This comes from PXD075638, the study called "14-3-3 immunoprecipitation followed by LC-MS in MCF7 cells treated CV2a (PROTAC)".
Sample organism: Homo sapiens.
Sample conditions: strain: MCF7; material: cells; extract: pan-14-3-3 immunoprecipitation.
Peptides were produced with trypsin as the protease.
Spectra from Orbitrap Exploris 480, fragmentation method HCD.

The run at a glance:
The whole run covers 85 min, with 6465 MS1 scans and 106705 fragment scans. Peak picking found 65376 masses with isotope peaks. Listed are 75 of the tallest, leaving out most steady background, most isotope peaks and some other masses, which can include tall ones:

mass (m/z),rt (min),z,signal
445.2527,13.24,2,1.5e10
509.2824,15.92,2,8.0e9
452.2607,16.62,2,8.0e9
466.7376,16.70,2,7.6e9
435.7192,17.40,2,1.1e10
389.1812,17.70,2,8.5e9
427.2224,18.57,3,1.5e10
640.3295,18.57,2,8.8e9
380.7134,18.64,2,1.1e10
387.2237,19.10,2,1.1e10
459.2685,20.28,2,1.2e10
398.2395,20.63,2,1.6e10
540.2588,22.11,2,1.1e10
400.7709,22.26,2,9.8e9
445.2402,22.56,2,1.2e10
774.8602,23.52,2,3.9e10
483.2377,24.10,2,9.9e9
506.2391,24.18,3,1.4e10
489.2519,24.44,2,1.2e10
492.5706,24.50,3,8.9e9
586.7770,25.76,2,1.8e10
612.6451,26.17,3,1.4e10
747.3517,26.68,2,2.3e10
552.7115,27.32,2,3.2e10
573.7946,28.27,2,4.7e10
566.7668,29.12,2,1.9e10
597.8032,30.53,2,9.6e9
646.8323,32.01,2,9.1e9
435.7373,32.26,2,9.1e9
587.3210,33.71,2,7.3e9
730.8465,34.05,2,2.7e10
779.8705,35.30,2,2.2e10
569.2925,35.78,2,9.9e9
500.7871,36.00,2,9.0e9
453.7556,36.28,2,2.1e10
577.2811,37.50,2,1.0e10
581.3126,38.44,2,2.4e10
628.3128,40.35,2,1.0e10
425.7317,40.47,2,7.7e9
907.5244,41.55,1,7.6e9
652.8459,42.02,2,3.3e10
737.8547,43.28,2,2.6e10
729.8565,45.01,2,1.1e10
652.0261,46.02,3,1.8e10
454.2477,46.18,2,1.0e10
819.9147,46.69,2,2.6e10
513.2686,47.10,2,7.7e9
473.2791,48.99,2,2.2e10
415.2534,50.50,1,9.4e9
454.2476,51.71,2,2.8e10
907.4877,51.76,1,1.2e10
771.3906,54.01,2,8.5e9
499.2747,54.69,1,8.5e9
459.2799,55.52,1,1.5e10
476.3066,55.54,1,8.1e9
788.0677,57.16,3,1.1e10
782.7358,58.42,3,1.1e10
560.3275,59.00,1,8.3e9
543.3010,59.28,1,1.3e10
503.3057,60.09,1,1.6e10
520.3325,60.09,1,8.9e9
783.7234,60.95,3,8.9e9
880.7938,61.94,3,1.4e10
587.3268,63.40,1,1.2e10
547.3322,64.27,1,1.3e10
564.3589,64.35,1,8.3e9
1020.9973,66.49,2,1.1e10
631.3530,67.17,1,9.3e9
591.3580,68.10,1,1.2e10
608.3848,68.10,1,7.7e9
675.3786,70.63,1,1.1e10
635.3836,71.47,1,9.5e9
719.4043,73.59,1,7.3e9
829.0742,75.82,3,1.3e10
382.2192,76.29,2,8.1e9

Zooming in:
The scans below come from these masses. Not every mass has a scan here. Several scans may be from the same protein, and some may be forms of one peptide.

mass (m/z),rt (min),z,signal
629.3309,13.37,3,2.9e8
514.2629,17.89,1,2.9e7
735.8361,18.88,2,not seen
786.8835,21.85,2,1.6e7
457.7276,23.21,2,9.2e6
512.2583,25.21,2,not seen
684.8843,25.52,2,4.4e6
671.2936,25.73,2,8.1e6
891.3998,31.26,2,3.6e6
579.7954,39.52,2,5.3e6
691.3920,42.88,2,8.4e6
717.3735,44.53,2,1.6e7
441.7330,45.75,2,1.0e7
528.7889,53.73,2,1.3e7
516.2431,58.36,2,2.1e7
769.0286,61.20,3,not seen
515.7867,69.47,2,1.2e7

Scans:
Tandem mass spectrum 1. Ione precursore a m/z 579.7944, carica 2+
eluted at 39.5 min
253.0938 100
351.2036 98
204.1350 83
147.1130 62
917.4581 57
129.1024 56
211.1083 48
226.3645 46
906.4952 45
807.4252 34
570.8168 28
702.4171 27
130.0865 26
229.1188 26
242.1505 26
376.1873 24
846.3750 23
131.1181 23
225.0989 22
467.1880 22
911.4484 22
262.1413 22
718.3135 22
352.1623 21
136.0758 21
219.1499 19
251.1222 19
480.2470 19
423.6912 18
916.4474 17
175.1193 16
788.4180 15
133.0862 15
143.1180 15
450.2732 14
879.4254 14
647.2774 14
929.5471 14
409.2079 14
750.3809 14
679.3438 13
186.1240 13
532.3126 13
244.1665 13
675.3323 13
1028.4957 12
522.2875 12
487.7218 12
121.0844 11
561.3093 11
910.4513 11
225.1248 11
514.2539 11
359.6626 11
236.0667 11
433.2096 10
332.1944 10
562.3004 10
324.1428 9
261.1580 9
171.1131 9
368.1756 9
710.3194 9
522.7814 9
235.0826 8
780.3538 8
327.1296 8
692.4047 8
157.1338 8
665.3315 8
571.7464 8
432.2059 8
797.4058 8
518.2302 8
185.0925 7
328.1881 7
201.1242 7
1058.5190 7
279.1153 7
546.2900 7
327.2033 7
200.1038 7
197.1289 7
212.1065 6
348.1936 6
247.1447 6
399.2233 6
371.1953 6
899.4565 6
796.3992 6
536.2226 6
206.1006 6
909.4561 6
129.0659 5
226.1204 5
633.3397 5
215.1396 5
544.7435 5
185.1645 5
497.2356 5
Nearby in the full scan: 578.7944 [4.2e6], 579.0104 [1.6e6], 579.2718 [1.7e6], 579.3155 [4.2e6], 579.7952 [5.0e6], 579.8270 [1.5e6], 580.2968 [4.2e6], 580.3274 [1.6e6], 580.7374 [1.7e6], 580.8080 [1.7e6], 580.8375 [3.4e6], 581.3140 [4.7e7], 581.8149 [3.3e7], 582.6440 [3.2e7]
Ions assigned: 147.1130: y1 +K, 262.1413: y2 +D, 409.2079: y3 +F, 480.2470: y4 +A, 692.4047: y6 +IV, 807.4252: y7 +D, 906.4952: y8 +V, 253.0938: b2 +DH, 352.1623: b3 +V, 467.1880: b4 +D, 679.3438: b6 +IV, 750.3809: b7 +A, 129.1024: y1-H2O, 130.0865: y1-NH3, 561.3093: y5-H2O, 235.0826: b2-H2O, 225.0989: a2, 328.1881: int. VDI, 399.2233: int. DIVA, 433.2096: int. VAFD
What it could be:
1) DHVDIVAFDK (very high)

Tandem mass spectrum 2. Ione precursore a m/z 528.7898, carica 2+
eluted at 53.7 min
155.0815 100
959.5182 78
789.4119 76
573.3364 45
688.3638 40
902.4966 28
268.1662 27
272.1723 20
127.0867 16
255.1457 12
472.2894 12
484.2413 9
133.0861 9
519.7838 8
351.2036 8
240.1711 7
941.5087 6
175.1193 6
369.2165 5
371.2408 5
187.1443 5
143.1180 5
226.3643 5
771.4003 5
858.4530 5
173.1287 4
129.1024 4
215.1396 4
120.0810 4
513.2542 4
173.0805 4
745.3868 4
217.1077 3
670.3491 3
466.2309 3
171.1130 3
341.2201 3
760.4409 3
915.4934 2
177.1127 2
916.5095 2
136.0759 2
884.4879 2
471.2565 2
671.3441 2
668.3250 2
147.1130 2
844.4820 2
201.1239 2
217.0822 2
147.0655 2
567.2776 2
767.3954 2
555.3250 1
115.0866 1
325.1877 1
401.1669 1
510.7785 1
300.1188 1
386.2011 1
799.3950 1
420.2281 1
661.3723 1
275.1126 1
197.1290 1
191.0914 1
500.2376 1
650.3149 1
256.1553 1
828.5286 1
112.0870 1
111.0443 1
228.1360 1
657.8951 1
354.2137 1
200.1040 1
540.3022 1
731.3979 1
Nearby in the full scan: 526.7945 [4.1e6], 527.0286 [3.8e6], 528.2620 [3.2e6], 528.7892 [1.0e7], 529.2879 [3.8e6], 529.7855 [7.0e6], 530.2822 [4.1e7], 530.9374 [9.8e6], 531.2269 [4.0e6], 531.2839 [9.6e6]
Ions assigned: none
What it could be: unassigned

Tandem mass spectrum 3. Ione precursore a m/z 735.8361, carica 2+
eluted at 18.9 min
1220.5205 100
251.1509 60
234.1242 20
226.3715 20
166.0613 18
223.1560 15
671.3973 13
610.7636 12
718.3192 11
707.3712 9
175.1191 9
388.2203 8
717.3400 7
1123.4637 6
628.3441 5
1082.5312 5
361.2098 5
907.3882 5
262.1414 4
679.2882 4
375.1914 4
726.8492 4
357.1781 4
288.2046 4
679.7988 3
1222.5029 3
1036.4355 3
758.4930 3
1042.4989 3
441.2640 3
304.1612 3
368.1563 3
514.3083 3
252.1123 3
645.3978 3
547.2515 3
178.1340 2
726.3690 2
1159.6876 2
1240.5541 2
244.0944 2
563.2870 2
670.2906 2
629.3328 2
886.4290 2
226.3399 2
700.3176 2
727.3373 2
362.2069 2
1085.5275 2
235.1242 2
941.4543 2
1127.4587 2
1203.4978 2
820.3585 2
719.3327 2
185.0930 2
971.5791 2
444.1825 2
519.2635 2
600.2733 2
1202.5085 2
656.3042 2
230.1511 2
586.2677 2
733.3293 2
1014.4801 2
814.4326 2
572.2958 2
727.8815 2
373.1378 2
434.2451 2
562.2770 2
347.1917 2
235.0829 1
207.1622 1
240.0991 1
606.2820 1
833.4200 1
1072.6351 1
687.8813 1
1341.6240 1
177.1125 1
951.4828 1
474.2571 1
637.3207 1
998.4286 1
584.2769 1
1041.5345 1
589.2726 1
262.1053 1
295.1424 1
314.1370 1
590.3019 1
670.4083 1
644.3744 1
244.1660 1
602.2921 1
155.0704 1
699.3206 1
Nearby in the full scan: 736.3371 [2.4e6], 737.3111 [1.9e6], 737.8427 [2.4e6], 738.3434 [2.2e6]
Ions assigned: 175.1191: y1 +R, 304.1612: y2 +E, 547.2515: y5 +GGE, 733.3293: y6 +W, 820.3585: y7 +S, 907.3882: y8 +S, 1036.4355: y9 +E, 1123.4637: y10 +S, 1220.5205: y11 +P, 610.7636: y11²⁺, 679.2882: y12²⁺ +H, 251.1509: b2 +LH, 1202.5085: y11-H2O, 1203.4978: y11-NH3, 670.2906: y12-H2O²⁺, 223.1560: a2, 185.0930: int. PS, 244.0944: int. GGE, 314.1370: int. PSE, 373.1378: int. GGEE
What it could be:
1) LHPSESSWGGEER (very high)

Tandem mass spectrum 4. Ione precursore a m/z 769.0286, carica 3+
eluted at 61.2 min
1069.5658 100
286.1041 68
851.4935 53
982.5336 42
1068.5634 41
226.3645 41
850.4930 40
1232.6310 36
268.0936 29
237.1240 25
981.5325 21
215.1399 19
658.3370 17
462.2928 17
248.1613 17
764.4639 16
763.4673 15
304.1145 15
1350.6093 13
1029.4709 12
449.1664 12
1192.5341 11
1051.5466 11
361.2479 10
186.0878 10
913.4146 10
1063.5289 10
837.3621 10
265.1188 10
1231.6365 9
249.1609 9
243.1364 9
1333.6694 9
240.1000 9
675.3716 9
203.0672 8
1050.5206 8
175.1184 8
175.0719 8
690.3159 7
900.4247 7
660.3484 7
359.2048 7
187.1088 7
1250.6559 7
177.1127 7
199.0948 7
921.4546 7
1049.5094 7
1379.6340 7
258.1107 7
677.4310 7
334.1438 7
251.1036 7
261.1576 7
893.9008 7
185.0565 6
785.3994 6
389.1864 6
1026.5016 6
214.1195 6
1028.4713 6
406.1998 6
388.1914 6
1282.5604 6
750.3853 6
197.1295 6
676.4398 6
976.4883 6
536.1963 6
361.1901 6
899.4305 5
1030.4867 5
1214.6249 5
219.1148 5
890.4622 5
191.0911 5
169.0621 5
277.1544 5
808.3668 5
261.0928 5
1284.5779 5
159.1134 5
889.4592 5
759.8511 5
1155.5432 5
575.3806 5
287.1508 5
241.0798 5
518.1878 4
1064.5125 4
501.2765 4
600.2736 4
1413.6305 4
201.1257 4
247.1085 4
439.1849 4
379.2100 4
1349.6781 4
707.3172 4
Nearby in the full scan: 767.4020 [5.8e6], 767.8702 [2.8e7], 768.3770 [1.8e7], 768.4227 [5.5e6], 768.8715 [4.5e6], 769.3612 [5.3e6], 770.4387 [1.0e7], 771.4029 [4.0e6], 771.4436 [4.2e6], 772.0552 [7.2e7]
Ions assigned: 261.1576: y2 +NK, 600.2736: y5 +HSD, 913.4146: y8 +NAQ, 1026.5016: y9 +I, 1155.5432: y10 +E, 1284.5779: y11 +E, 1413.6305: y12 +E, 707.3172: y12²⁺, 837.3621: y14²⁺ +ME, 893.9008: y15²⁺ +L, 243.1364: b2 +EL, 406.1998: b3 +Y, 388.1914: b3-H2O, 501.2765: b4-H2O, 215.1399: a2
What it could be:
1) ELYLLMEEEEINAQHSDNK (high)
Likely also present: DSTYSMSSTLTLTK (2+), giving 203.0672: b2, 248.1613: y2, 304.1145: b3, 361.2479: y3, 462.2928: y4, 575.3806: y5, 850.4930: y8, 981.5325: y9, 1068.5634: y10, 1231.6365: y11

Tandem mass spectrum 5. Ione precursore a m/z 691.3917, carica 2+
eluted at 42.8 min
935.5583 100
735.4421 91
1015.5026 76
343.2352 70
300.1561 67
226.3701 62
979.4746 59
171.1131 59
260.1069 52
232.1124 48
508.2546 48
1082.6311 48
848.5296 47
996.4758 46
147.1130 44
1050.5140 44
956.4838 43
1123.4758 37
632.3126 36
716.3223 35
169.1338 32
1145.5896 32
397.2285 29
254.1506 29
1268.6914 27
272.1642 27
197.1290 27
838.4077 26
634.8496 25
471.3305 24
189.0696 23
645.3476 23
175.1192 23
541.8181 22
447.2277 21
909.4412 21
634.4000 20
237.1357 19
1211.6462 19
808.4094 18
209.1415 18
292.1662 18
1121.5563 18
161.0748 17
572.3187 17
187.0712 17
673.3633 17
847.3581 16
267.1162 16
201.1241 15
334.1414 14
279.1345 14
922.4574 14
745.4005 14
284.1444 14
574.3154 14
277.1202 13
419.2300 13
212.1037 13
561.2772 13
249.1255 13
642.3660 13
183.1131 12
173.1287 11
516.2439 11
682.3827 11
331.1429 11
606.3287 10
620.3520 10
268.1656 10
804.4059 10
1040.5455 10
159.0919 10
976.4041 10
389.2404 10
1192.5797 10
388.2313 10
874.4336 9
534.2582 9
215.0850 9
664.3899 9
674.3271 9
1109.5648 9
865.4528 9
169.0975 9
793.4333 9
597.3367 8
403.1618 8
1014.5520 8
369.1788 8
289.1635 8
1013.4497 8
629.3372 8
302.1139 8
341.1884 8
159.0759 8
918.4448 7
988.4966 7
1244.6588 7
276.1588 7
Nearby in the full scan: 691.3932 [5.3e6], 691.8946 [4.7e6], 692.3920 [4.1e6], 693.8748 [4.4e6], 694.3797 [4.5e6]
Ions assigned: 147.1130: y1 +K, 343.2352: y3 +PV, 471.3305: y4 +K, 634.4000: y5 +Y, 735.4421: y6 +T, 848.5296: y7 +I, 935.5583: y8 +S, 1082.6311: y9 +F, 541.8181: y9²⁺, 1268.6914: y11 +GE, 634.8496: y11²⁺, 171.1131: b2 +LG, 300.1561: b3 +E, 447.2277: b4 +F, 534.2582: b5 +S, 597.3367: y10-H2O²⁺, 516.2439: b5-H2O, 629.3372: b6-H2O, 272.1642: a3, 419.2300: a4, 682.3827: p-H2O²⁺, 334.1414: int. GEF
What it could be:
1) LGEFSITYKPVK (very high)

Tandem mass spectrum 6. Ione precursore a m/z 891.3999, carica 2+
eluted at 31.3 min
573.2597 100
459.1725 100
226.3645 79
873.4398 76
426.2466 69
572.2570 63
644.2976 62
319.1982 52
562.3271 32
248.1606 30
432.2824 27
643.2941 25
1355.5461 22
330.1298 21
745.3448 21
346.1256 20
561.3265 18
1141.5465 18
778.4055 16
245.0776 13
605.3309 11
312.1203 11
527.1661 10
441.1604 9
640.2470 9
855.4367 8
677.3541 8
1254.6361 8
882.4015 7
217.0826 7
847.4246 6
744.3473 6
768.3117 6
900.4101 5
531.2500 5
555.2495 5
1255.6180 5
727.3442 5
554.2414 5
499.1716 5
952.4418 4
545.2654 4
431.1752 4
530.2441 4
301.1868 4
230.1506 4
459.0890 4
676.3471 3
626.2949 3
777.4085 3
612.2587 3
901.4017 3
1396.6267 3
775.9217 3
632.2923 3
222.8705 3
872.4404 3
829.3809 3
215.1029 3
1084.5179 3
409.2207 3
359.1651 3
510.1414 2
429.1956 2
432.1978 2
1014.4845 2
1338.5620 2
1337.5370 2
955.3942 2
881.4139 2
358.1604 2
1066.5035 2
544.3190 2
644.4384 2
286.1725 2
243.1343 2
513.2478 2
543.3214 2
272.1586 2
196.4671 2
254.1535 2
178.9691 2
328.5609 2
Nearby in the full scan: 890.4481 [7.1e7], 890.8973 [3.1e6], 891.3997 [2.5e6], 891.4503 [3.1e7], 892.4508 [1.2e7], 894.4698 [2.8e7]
Ions assigned: 426.2466: y4, 900.4101: y8, 1084.5179: y10 +AL, 1141.5465: y11 +G, 1254.6361: y12 +L, 527.1661: b4, 640.2470: b5 +L, 768.3117: b7 +GA, 952.4418: b9 +LA, 1355.5461: b12 +C(+57.02)QD, 409.2207: y4-NH3, 882.4015: y8-H2O, 1066.5035: y10-H2O, 510.1414: b4-NH3, 432.1978: b8-H2O²⁺, 612.2587: b11-NH3²⁺, 1337.5370: b12-H2O, 499.1716: a4
What it could be:
1) DC(+57.02)NHLGALAC(+57.02)QDPPGR selected as M+1 (moderate)

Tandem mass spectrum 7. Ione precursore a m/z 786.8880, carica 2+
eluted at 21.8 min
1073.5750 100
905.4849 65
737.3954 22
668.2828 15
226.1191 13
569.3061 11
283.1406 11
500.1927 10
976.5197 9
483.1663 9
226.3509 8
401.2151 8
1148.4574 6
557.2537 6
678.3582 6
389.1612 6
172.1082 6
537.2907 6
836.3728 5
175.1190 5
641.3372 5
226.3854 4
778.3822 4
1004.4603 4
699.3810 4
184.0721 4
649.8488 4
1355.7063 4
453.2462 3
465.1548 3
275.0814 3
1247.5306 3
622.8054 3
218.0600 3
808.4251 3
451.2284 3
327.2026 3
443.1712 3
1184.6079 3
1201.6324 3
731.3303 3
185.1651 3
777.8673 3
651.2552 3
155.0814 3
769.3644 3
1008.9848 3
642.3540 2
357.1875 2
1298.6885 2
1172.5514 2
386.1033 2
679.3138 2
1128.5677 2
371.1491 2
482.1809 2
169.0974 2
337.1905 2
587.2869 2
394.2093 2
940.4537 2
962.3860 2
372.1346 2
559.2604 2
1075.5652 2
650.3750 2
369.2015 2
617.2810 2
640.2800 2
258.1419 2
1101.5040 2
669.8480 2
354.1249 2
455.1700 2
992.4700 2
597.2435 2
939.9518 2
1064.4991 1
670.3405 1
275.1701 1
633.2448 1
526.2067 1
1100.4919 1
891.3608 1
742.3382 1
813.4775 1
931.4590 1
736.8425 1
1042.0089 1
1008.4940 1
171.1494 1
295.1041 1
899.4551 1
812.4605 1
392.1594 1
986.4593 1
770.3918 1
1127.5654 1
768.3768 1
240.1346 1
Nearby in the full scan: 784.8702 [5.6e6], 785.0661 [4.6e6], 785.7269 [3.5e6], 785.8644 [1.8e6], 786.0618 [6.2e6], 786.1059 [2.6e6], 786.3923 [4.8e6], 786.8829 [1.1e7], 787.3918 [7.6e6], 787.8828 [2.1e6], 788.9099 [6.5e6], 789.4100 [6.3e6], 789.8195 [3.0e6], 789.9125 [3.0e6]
Ions assigned: 175.1190: y1 +R, 401.2151: y3 +PE, 569.3061: y5 +PA, 737.3954: y7 +PA, 808.4251: y8 +A, 905.4849: y9 +P, 453.2462: y9²⁺, 976.5197: y10 +A, 1073.5750: y11 +P, 537.2907: y11²⁺, 1201.6324: y12 +Q, 1298.6885: y13 +P, 649.8488: y13²⁺, 1355.7063: y14 +G, 678.3582: y14²⁺, 218.0600: b2 +GC(+57.02), 275.0814: b3 +G, 372.1346: b4 +P, 500.1927: b5 +Q, 597.2435: b6 +P, 668.2828: b7 +A, 836.3728: b9 +PA, 1004.4603: b11 +PA, 1172.5514: b13 +PA, 1184.6079: y12-NH3, 641.3372: y13-NH3²⁺, 669.8480: y14-NH3²⁺, 354.1249: b4-H2O, 482.1809: b5-H2O, 483.1663: b5-NH3, 651.2552: b7-NH3, 986.4593: b11-H2O, 155.0814: int. GP, 169.0974: int. PA, 226.1191: int. PQ, 240.1346: int. APA, 283.1406: int. GPQ, 394.2093: int. PQPA, 443.1712: int. C(+57.02)GPQ
What it could be:
1) GC(+57.02)GPQPAPAPAPAPER (high)
Likely also present: VLQHYQESDKGEELGPGNVQK (3+), giving 275.1701: y2, 642.3540: y6, 699.3810: y7, 812.4605: y8, 1127.5654: y11

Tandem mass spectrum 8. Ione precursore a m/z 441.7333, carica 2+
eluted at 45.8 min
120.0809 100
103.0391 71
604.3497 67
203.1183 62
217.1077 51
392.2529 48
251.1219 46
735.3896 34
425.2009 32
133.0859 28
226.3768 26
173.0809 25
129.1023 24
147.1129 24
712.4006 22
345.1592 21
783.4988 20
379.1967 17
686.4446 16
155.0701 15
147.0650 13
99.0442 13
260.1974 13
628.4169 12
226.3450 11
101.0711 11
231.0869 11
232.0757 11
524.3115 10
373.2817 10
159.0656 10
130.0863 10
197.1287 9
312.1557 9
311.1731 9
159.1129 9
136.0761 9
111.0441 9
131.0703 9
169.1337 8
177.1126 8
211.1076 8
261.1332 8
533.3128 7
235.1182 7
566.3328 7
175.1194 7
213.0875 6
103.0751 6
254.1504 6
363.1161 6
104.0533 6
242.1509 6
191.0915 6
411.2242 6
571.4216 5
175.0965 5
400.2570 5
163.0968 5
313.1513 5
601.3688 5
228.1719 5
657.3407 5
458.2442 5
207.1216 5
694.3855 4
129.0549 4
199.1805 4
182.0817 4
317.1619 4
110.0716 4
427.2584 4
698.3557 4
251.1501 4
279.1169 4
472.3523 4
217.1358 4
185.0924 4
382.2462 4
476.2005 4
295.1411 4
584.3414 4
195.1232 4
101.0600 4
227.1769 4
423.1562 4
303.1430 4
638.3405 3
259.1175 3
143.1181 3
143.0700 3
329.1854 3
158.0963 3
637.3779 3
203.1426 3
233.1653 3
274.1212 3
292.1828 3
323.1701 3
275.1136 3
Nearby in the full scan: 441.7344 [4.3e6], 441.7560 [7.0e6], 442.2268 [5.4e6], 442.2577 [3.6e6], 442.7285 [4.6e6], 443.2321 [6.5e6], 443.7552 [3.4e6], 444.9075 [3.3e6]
Ions assigned: 147.1129: y1 +K, 260.1974: y2 +L, 373.2817: y3 +L, 533.3128: y4 +C(+57.02), 604.3497: y5 +A, 735.3896: y6 +M, 279.1169: b2 +FM, 129.1023: y1-H2O, 130.0863: y1-NH3, 251.1219: a2, 345.1592: int. AC(+57.02)L, 363.1161: int. MAC(+57.02), 458.2442: int. AC(+57.02)LL, 476.2005: int. MAC(+57.02)L, 104.0533: immonium M, 120.0809: immonium F
What it could be:
1) FMAC(+57.02)LLK (very high)

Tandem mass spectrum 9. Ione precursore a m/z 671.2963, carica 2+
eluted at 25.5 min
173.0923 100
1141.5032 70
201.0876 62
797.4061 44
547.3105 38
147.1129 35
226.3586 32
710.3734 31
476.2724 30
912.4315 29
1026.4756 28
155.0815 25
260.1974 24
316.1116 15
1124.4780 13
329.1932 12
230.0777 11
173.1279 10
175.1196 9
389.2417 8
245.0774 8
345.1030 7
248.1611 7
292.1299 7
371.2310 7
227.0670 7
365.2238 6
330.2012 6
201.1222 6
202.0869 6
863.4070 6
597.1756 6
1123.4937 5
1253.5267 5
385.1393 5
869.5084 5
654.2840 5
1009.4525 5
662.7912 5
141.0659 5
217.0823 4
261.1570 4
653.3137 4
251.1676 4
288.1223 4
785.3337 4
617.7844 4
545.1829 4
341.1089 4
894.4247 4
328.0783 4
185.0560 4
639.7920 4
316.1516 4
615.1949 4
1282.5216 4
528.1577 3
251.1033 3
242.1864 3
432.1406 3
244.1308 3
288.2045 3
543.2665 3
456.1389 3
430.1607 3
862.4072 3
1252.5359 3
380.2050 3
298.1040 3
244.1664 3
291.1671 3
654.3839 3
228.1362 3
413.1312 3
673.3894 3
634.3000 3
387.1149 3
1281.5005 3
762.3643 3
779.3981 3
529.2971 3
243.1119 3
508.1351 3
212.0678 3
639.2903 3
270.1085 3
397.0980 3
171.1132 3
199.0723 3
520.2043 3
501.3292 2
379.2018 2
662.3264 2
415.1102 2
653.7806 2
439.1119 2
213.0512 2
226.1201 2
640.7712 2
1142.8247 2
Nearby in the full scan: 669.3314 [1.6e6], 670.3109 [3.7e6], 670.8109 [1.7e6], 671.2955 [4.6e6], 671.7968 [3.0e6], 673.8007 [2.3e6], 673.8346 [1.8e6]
Ions assigned: 147.1129: y1 +K, 260.1974: y2 +I, 389.2417: y3 +E, 476.2724: y4 +S, 547.3105: y5 +A, 710.3734: y6 +Y, 797.4061: y7 +S, 912.4315: y8 +D, 1026.4756: y9 +N, 1141.5032: y10 +D, 201.0876: b2 +AE, 316.1116: b3 +D, 430.1607: b4 +N, 545.1829: b5 +D, 242.1864: y2-H2O, 371.2310: y3-H2O, 529.2971: y5-H2O, 779.3981: y7-H2O, 894.4247: y8-H2O, 1009.4525: y9-NH3, 1123.4937: y10-H2O, 1124.4780: y10-NH3, 1252.5359: y11-H2O, 1253.5267: y11-NH3, 298.1040: b3-H2O, 413.1312: b4-NH3, 528.1577: b5-NH3, 615.1949: b6-NH3, 173.0923: a2, 288.1223: a3, 199.0723: int. SE-H2O, 217.0823: int. SE, 227.0670: int. ED-H2O, 230.0777: int. DN, 245.0774: int. ED, 251.1033: int. SY, 345.1030: int. DND, 432.1406: int. DNDS
What it could be:
1) AEDNDSYASEIK (very high)

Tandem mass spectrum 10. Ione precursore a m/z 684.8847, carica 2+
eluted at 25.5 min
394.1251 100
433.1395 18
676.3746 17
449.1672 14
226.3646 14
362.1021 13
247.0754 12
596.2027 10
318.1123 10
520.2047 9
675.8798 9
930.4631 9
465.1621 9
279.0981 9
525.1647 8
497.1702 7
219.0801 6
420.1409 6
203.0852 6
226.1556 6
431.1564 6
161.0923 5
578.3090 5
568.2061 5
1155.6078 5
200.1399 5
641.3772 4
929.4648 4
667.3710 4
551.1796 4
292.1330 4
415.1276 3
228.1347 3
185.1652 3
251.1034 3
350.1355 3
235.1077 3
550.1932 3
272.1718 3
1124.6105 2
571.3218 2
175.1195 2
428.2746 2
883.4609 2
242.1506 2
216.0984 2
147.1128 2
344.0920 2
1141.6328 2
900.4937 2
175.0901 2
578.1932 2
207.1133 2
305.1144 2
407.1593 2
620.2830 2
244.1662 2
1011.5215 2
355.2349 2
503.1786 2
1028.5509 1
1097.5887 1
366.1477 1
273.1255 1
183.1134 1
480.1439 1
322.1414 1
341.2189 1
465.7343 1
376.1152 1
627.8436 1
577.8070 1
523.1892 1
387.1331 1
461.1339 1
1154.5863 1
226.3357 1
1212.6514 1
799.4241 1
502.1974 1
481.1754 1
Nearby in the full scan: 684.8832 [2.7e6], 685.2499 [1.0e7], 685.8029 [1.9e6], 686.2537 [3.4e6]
Ions assigned: 175.1195: y1 +R, 272.1718: y2 +P, 428.2746: y3 +R, 900.4937: y7, 1028.5509: y8 +Q, 1141.6328: y9 +L, 571.3218: y9²⁺, 228.1347: b2 +QV, 341.2189: b3 +L, 1097.5887: b9, 883.4609: y7-NH3, 1011.5215: y8-NH3, 1124.6105: y9-NH3, 200.1399: a2, 675.8798: p-H2O²⁺, 676.3746: p-NH3²⁺
What it could be:
1) QVLQTELERPR (high)

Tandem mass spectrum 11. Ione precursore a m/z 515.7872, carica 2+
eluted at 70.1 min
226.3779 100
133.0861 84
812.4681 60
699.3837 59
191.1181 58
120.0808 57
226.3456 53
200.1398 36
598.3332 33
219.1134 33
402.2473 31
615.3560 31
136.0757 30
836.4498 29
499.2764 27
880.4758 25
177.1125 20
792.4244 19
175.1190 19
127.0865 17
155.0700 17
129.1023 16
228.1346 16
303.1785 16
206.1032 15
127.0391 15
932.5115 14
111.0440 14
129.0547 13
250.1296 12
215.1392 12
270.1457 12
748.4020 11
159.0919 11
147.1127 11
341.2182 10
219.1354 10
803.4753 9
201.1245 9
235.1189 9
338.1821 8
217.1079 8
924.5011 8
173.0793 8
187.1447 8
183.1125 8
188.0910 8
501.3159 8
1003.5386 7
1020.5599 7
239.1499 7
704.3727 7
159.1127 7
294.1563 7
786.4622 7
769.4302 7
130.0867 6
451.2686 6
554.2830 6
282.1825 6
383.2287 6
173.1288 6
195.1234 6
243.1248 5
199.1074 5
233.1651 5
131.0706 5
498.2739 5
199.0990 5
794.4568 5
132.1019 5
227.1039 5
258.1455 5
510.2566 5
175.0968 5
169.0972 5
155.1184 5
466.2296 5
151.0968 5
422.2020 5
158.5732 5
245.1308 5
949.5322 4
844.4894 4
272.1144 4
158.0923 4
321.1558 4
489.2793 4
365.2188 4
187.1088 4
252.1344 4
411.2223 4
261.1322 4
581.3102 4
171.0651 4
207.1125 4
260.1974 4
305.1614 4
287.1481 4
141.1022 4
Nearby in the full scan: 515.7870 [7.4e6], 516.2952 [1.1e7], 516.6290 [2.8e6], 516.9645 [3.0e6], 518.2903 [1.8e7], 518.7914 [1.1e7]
Ions assigned: 175.1190: y1 +R, 338.1821: y2 +Y, 451.2686: y3 +L, 598.3332: y4 +F, 699.3837: y5 +T, 812.4681: y6 +L, 219.1134: b2 +AF, 158.0923: y1-NH3, 321.1558: y2-NH3, 581.3102: y4-NH3, 794.4568: y6-H2O, 191.1181: a2, 120.0808: immonium F, 136.0757: immonium Y
What it could be:
1) AFLTFLYR (high)

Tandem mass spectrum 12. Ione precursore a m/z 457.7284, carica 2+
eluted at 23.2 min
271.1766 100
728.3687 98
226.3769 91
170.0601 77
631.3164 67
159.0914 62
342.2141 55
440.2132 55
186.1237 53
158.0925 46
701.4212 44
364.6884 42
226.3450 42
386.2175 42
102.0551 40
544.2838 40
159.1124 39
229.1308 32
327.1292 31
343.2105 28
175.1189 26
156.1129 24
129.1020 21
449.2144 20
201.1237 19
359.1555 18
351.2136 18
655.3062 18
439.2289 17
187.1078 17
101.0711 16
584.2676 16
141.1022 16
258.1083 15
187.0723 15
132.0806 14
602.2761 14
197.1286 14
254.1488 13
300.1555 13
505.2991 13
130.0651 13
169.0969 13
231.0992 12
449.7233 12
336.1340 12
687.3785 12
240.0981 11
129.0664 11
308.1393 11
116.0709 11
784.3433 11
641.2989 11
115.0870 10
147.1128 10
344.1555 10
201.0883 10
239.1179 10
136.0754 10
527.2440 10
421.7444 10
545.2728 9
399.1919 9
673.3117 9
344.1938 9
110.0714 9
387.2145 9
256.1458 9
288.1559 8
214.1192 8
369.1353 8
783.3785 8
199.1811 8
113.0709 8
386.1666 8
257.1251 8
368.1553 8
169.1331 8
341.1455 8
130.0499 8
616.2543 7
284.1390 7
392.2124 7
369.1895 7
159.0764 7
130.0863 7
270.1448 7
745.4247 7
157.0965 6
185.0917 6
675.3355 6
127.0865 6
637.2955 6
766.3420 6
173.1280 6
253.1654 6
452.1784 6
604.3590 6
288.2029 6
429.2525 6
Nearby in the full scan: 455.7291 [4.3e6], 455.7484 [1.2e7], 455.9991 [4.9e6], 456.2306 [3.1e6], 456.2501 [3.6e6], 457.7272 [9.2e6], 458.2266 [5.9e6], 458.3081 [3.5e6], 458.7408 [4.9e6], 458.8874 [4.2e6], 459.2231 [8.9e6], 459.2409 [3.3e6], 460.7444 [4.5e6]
Ions assigned: 175.1189: y1 +R, 386.2175: y4 +PGG, 544.2838: y6 +GT, 631.3164: y7 +S, 728.3687: y8 +P, 364.6884: y8²⁺, 284.1390: b2 +WP, 158.0925: y1-NH3, 369.1895: y4-NH3, 256.1458: a2, 449.2144: p-NH3²⁺, 440.2132: int. PSGTP, 159.0914: immonium W
What it could be:
1) WPSGTPGGR (high)

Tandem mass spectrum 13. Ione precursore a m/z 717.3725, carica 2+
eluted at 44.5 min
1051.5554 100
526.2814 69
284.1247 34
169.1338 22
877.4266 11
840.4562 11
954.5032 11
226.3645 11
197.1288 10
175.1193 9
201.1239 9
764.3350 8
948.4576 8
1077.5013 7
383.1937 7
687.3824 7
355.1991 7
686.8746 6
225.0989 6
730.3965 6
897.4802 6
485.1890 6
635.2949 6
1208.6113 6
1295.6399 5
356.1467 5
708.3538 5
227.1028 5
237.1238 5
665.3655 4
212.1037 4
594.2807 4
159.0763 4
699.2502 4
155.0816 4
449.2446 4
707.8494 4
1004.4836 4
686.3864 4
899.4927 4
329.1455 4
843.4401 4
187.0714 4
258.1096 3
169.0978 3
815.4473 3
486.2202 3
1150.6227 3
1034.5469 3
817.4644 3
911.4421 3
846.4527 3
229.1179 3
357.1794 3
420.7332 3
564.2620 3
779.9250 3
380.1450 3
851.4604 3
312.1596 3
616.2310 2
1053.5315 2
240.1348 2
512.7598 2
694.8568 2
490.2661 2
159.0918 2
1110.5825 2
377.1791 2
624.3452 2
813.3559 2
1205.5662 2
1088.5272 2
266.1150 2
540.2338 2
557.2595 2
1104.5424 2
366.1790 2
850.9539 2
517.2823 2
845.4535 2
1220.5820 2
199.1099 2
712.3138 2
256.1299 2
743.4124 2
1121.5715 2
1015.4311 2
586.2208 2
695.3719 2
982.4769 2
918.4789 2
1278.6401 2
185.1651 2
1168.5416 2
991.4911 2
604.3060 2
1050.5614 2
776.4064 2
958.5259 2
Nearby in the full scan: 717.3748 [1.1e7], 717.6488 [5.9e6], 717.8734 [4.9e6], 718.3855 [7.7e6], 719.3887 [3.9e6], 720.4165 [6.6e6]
Ions assigned: 175.1193: y1 +R, 377.1791: y3 +SD, 490.2661: y4 +L, 686.3864: y6 +PV, 743.4124: y7 +G, 840.4562: y8 +P, 420.7332: y8²⁺, 897.4802: y9 +G, 449.2446: y9²⁺, 954.5032: y10 +G, 1051.5554: y11 +P, 526.2814: y11²⁺, 1150.6227: y12 +V, 624.3452: y13²⁺ +P, 187.0714: b2 +DA, 284.1247: b3 +P, 383.1937: b4 +V, 266.1150: b3-H2O, 159.0763: a2, 256.1299: a3, 355.1991: a4, 155.0816: int. PG, 169.0978: int. AP, 169.1338: int. PV-CO, 197.1288: int. PV, 201.1239: int. LS, 212.1037: int. PGG, 366.1790: int. PGGPG
What it could be:
1) DAPVPGGPGPVLSDR (very high)
Likely also present: DIQEALEAC(+57.02)QTR (2+), giving 229.1179: b2, 357.1794: b3, 486.2202: b4, 557.2595: b5, 635.2949: y5, 764.3350: y6, 877.4266: y7, 948.4576: y8, 1077.5013: y9, 1205.5662: y10

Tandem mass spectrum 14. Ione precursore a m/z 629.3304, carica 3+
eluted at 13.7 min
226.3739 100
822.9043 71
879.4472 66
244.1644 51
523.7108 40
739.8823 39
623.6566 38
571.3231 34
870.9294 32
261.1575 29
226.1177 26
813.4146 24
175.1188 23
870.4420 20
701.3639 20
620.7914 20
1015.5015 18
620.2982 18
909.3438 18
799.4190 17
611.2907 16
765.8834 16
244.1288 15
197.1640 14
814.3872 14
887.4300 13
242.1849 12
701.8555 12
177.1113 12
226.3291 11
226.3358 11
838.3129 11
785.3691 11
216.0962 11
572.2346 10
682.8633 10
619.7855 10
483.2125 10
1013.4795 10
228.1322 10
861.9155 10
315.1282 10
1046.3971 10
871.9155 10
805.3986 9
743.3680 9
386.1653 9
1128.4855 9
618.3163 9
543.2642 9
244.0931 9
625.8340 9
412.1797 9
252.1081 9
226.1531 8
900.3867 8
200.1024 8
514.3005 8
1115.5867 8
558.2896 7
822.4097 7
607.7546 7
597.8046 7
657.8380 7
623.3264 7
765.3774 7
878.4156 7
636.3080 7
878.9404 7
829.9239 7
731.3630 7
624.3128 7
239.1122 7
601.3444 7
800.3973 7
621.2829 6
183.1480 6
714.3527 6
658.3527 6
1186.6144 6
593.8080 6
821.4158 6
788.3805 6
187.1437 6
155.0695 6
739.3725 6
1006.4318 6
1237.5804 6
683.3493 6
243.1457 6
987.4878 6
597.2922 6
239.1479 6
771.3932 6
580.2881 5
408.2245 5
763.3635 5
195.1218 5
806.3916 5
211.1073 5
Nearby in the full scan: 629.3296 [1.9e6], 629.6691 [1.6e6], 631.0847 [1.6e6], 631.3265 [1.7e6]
Ions assigned: none
What it could be: no peptide assigned

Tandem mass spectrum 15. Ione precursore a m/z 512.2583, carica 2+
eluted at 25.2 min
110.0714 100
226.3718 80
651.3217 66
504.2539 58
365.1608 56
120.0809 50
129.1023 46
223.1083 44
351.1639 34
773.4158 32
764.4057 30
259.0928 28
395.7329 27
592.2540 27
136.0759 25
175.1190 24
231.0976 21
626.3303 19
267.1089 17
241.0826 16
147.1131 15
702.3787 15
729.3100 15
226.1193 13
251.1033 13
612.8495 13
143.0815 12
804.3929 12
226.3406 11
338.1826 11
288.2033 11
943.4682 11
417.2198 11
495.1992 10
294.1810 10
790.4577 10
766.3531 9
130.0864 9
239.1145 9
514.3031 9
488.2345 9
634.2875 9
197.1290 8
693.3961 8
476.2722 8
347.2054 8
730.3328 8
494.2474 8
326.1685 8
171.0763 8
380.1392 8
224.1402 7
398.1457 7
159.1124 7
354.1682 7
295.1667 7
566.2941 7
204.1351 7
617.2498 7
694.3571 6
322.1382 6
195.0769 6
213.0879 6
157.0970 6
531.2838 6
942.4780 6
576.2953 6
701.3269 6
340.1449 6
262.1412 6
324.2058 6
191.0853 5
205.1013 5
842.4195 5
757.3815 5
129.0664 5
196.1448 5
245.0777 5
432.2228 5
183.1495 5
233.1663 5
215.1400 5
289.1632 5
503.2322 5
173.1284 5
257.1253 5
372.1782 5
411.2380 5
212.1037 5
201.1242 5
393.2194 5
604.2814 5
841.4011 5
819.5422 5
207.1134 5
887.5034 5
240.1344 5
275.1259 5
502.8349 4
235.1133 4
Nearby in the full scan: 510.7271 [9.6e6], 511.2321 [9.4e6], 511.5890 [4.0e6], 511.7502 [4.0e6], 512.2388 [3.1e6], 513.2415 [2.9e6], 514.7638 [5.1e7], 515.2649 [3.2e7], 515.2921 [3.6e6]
Ions assigned: 175.1190: y1 +R, 288.2033: y2 +L, 514.3031: y4 +PE, 702.3787: y6 +ST, 773.4158: y7 +A, 251.1033: b2 +SY, 322.1382: b3 +A, 223.1083: a2, 136.0759: immonium Y
What it could be:
1) SYASTPELR (high)
Likely also present: EEIFSQNR (2+), giving 259.0928: b2, 289.1632: y2, 372.1782: b3, 417.2198: y3, 504.2539: y4, 651.3217: y5, 764.4057: y6

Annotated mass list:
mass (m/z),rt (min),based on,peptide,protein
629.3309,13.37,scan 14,unknown,-
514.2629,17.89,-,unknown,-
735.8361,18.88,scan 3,LHPSESSWGGEER,MTCL2
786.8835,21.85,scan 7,GC(+57.02)GPQPAPAPAPAPER,MTCL2
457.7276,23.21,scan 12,WPSGTPGGR,DENND4B
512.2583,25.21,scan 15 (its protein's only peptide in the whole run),SYASTPELR,DOCK9 (or a close relative) (rests on one peptide)
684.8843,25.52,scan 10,QVLQTELERPR,MTCL2
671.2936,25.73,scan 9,AEDNDSYASEIK,MTCL2
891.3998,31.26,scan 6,DC(+57.02)NHLGALAC(+57.02)QDPPGR selected as M+1 (uncertain),"MTCL2, if the peptide is right"
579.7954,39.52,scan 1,DHVDIVAFDK,DENND4B
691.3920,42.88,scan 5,LGEFSITYKPVK,RPS15
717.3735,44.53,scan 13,DAPVPGGPGPVLSDR,DENND4B
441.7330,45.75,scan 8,FMAC(+57.02)LLK,DENND4B
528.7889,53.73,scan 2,unknown,-
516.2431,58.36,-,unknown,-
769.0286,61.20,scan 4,ELYLLMEEEEINAQHSDNK,MTCL2
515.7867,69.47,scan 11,AFLTFLYR,DENND4B

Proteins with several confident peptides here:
- Scans 1, 8, 11, 12 and 13: 5 peptides of DENN domain-containing protein 4B (DENND4B, O75064). These scans cover residues 332-339, 573-579, 863-871, 1222-1236 and 1444-1453 of its 1496 residues.
- Scans 3, 4, 7, 9 and 10: 5 peptides of Microtubule cross-linking factor 2 (MTCL2, O94964). These scans cover residues 12-27, 346-356, 810-821, 944-962 and 1643-1655 of its 1661 residues. Scan 6 may belong here too.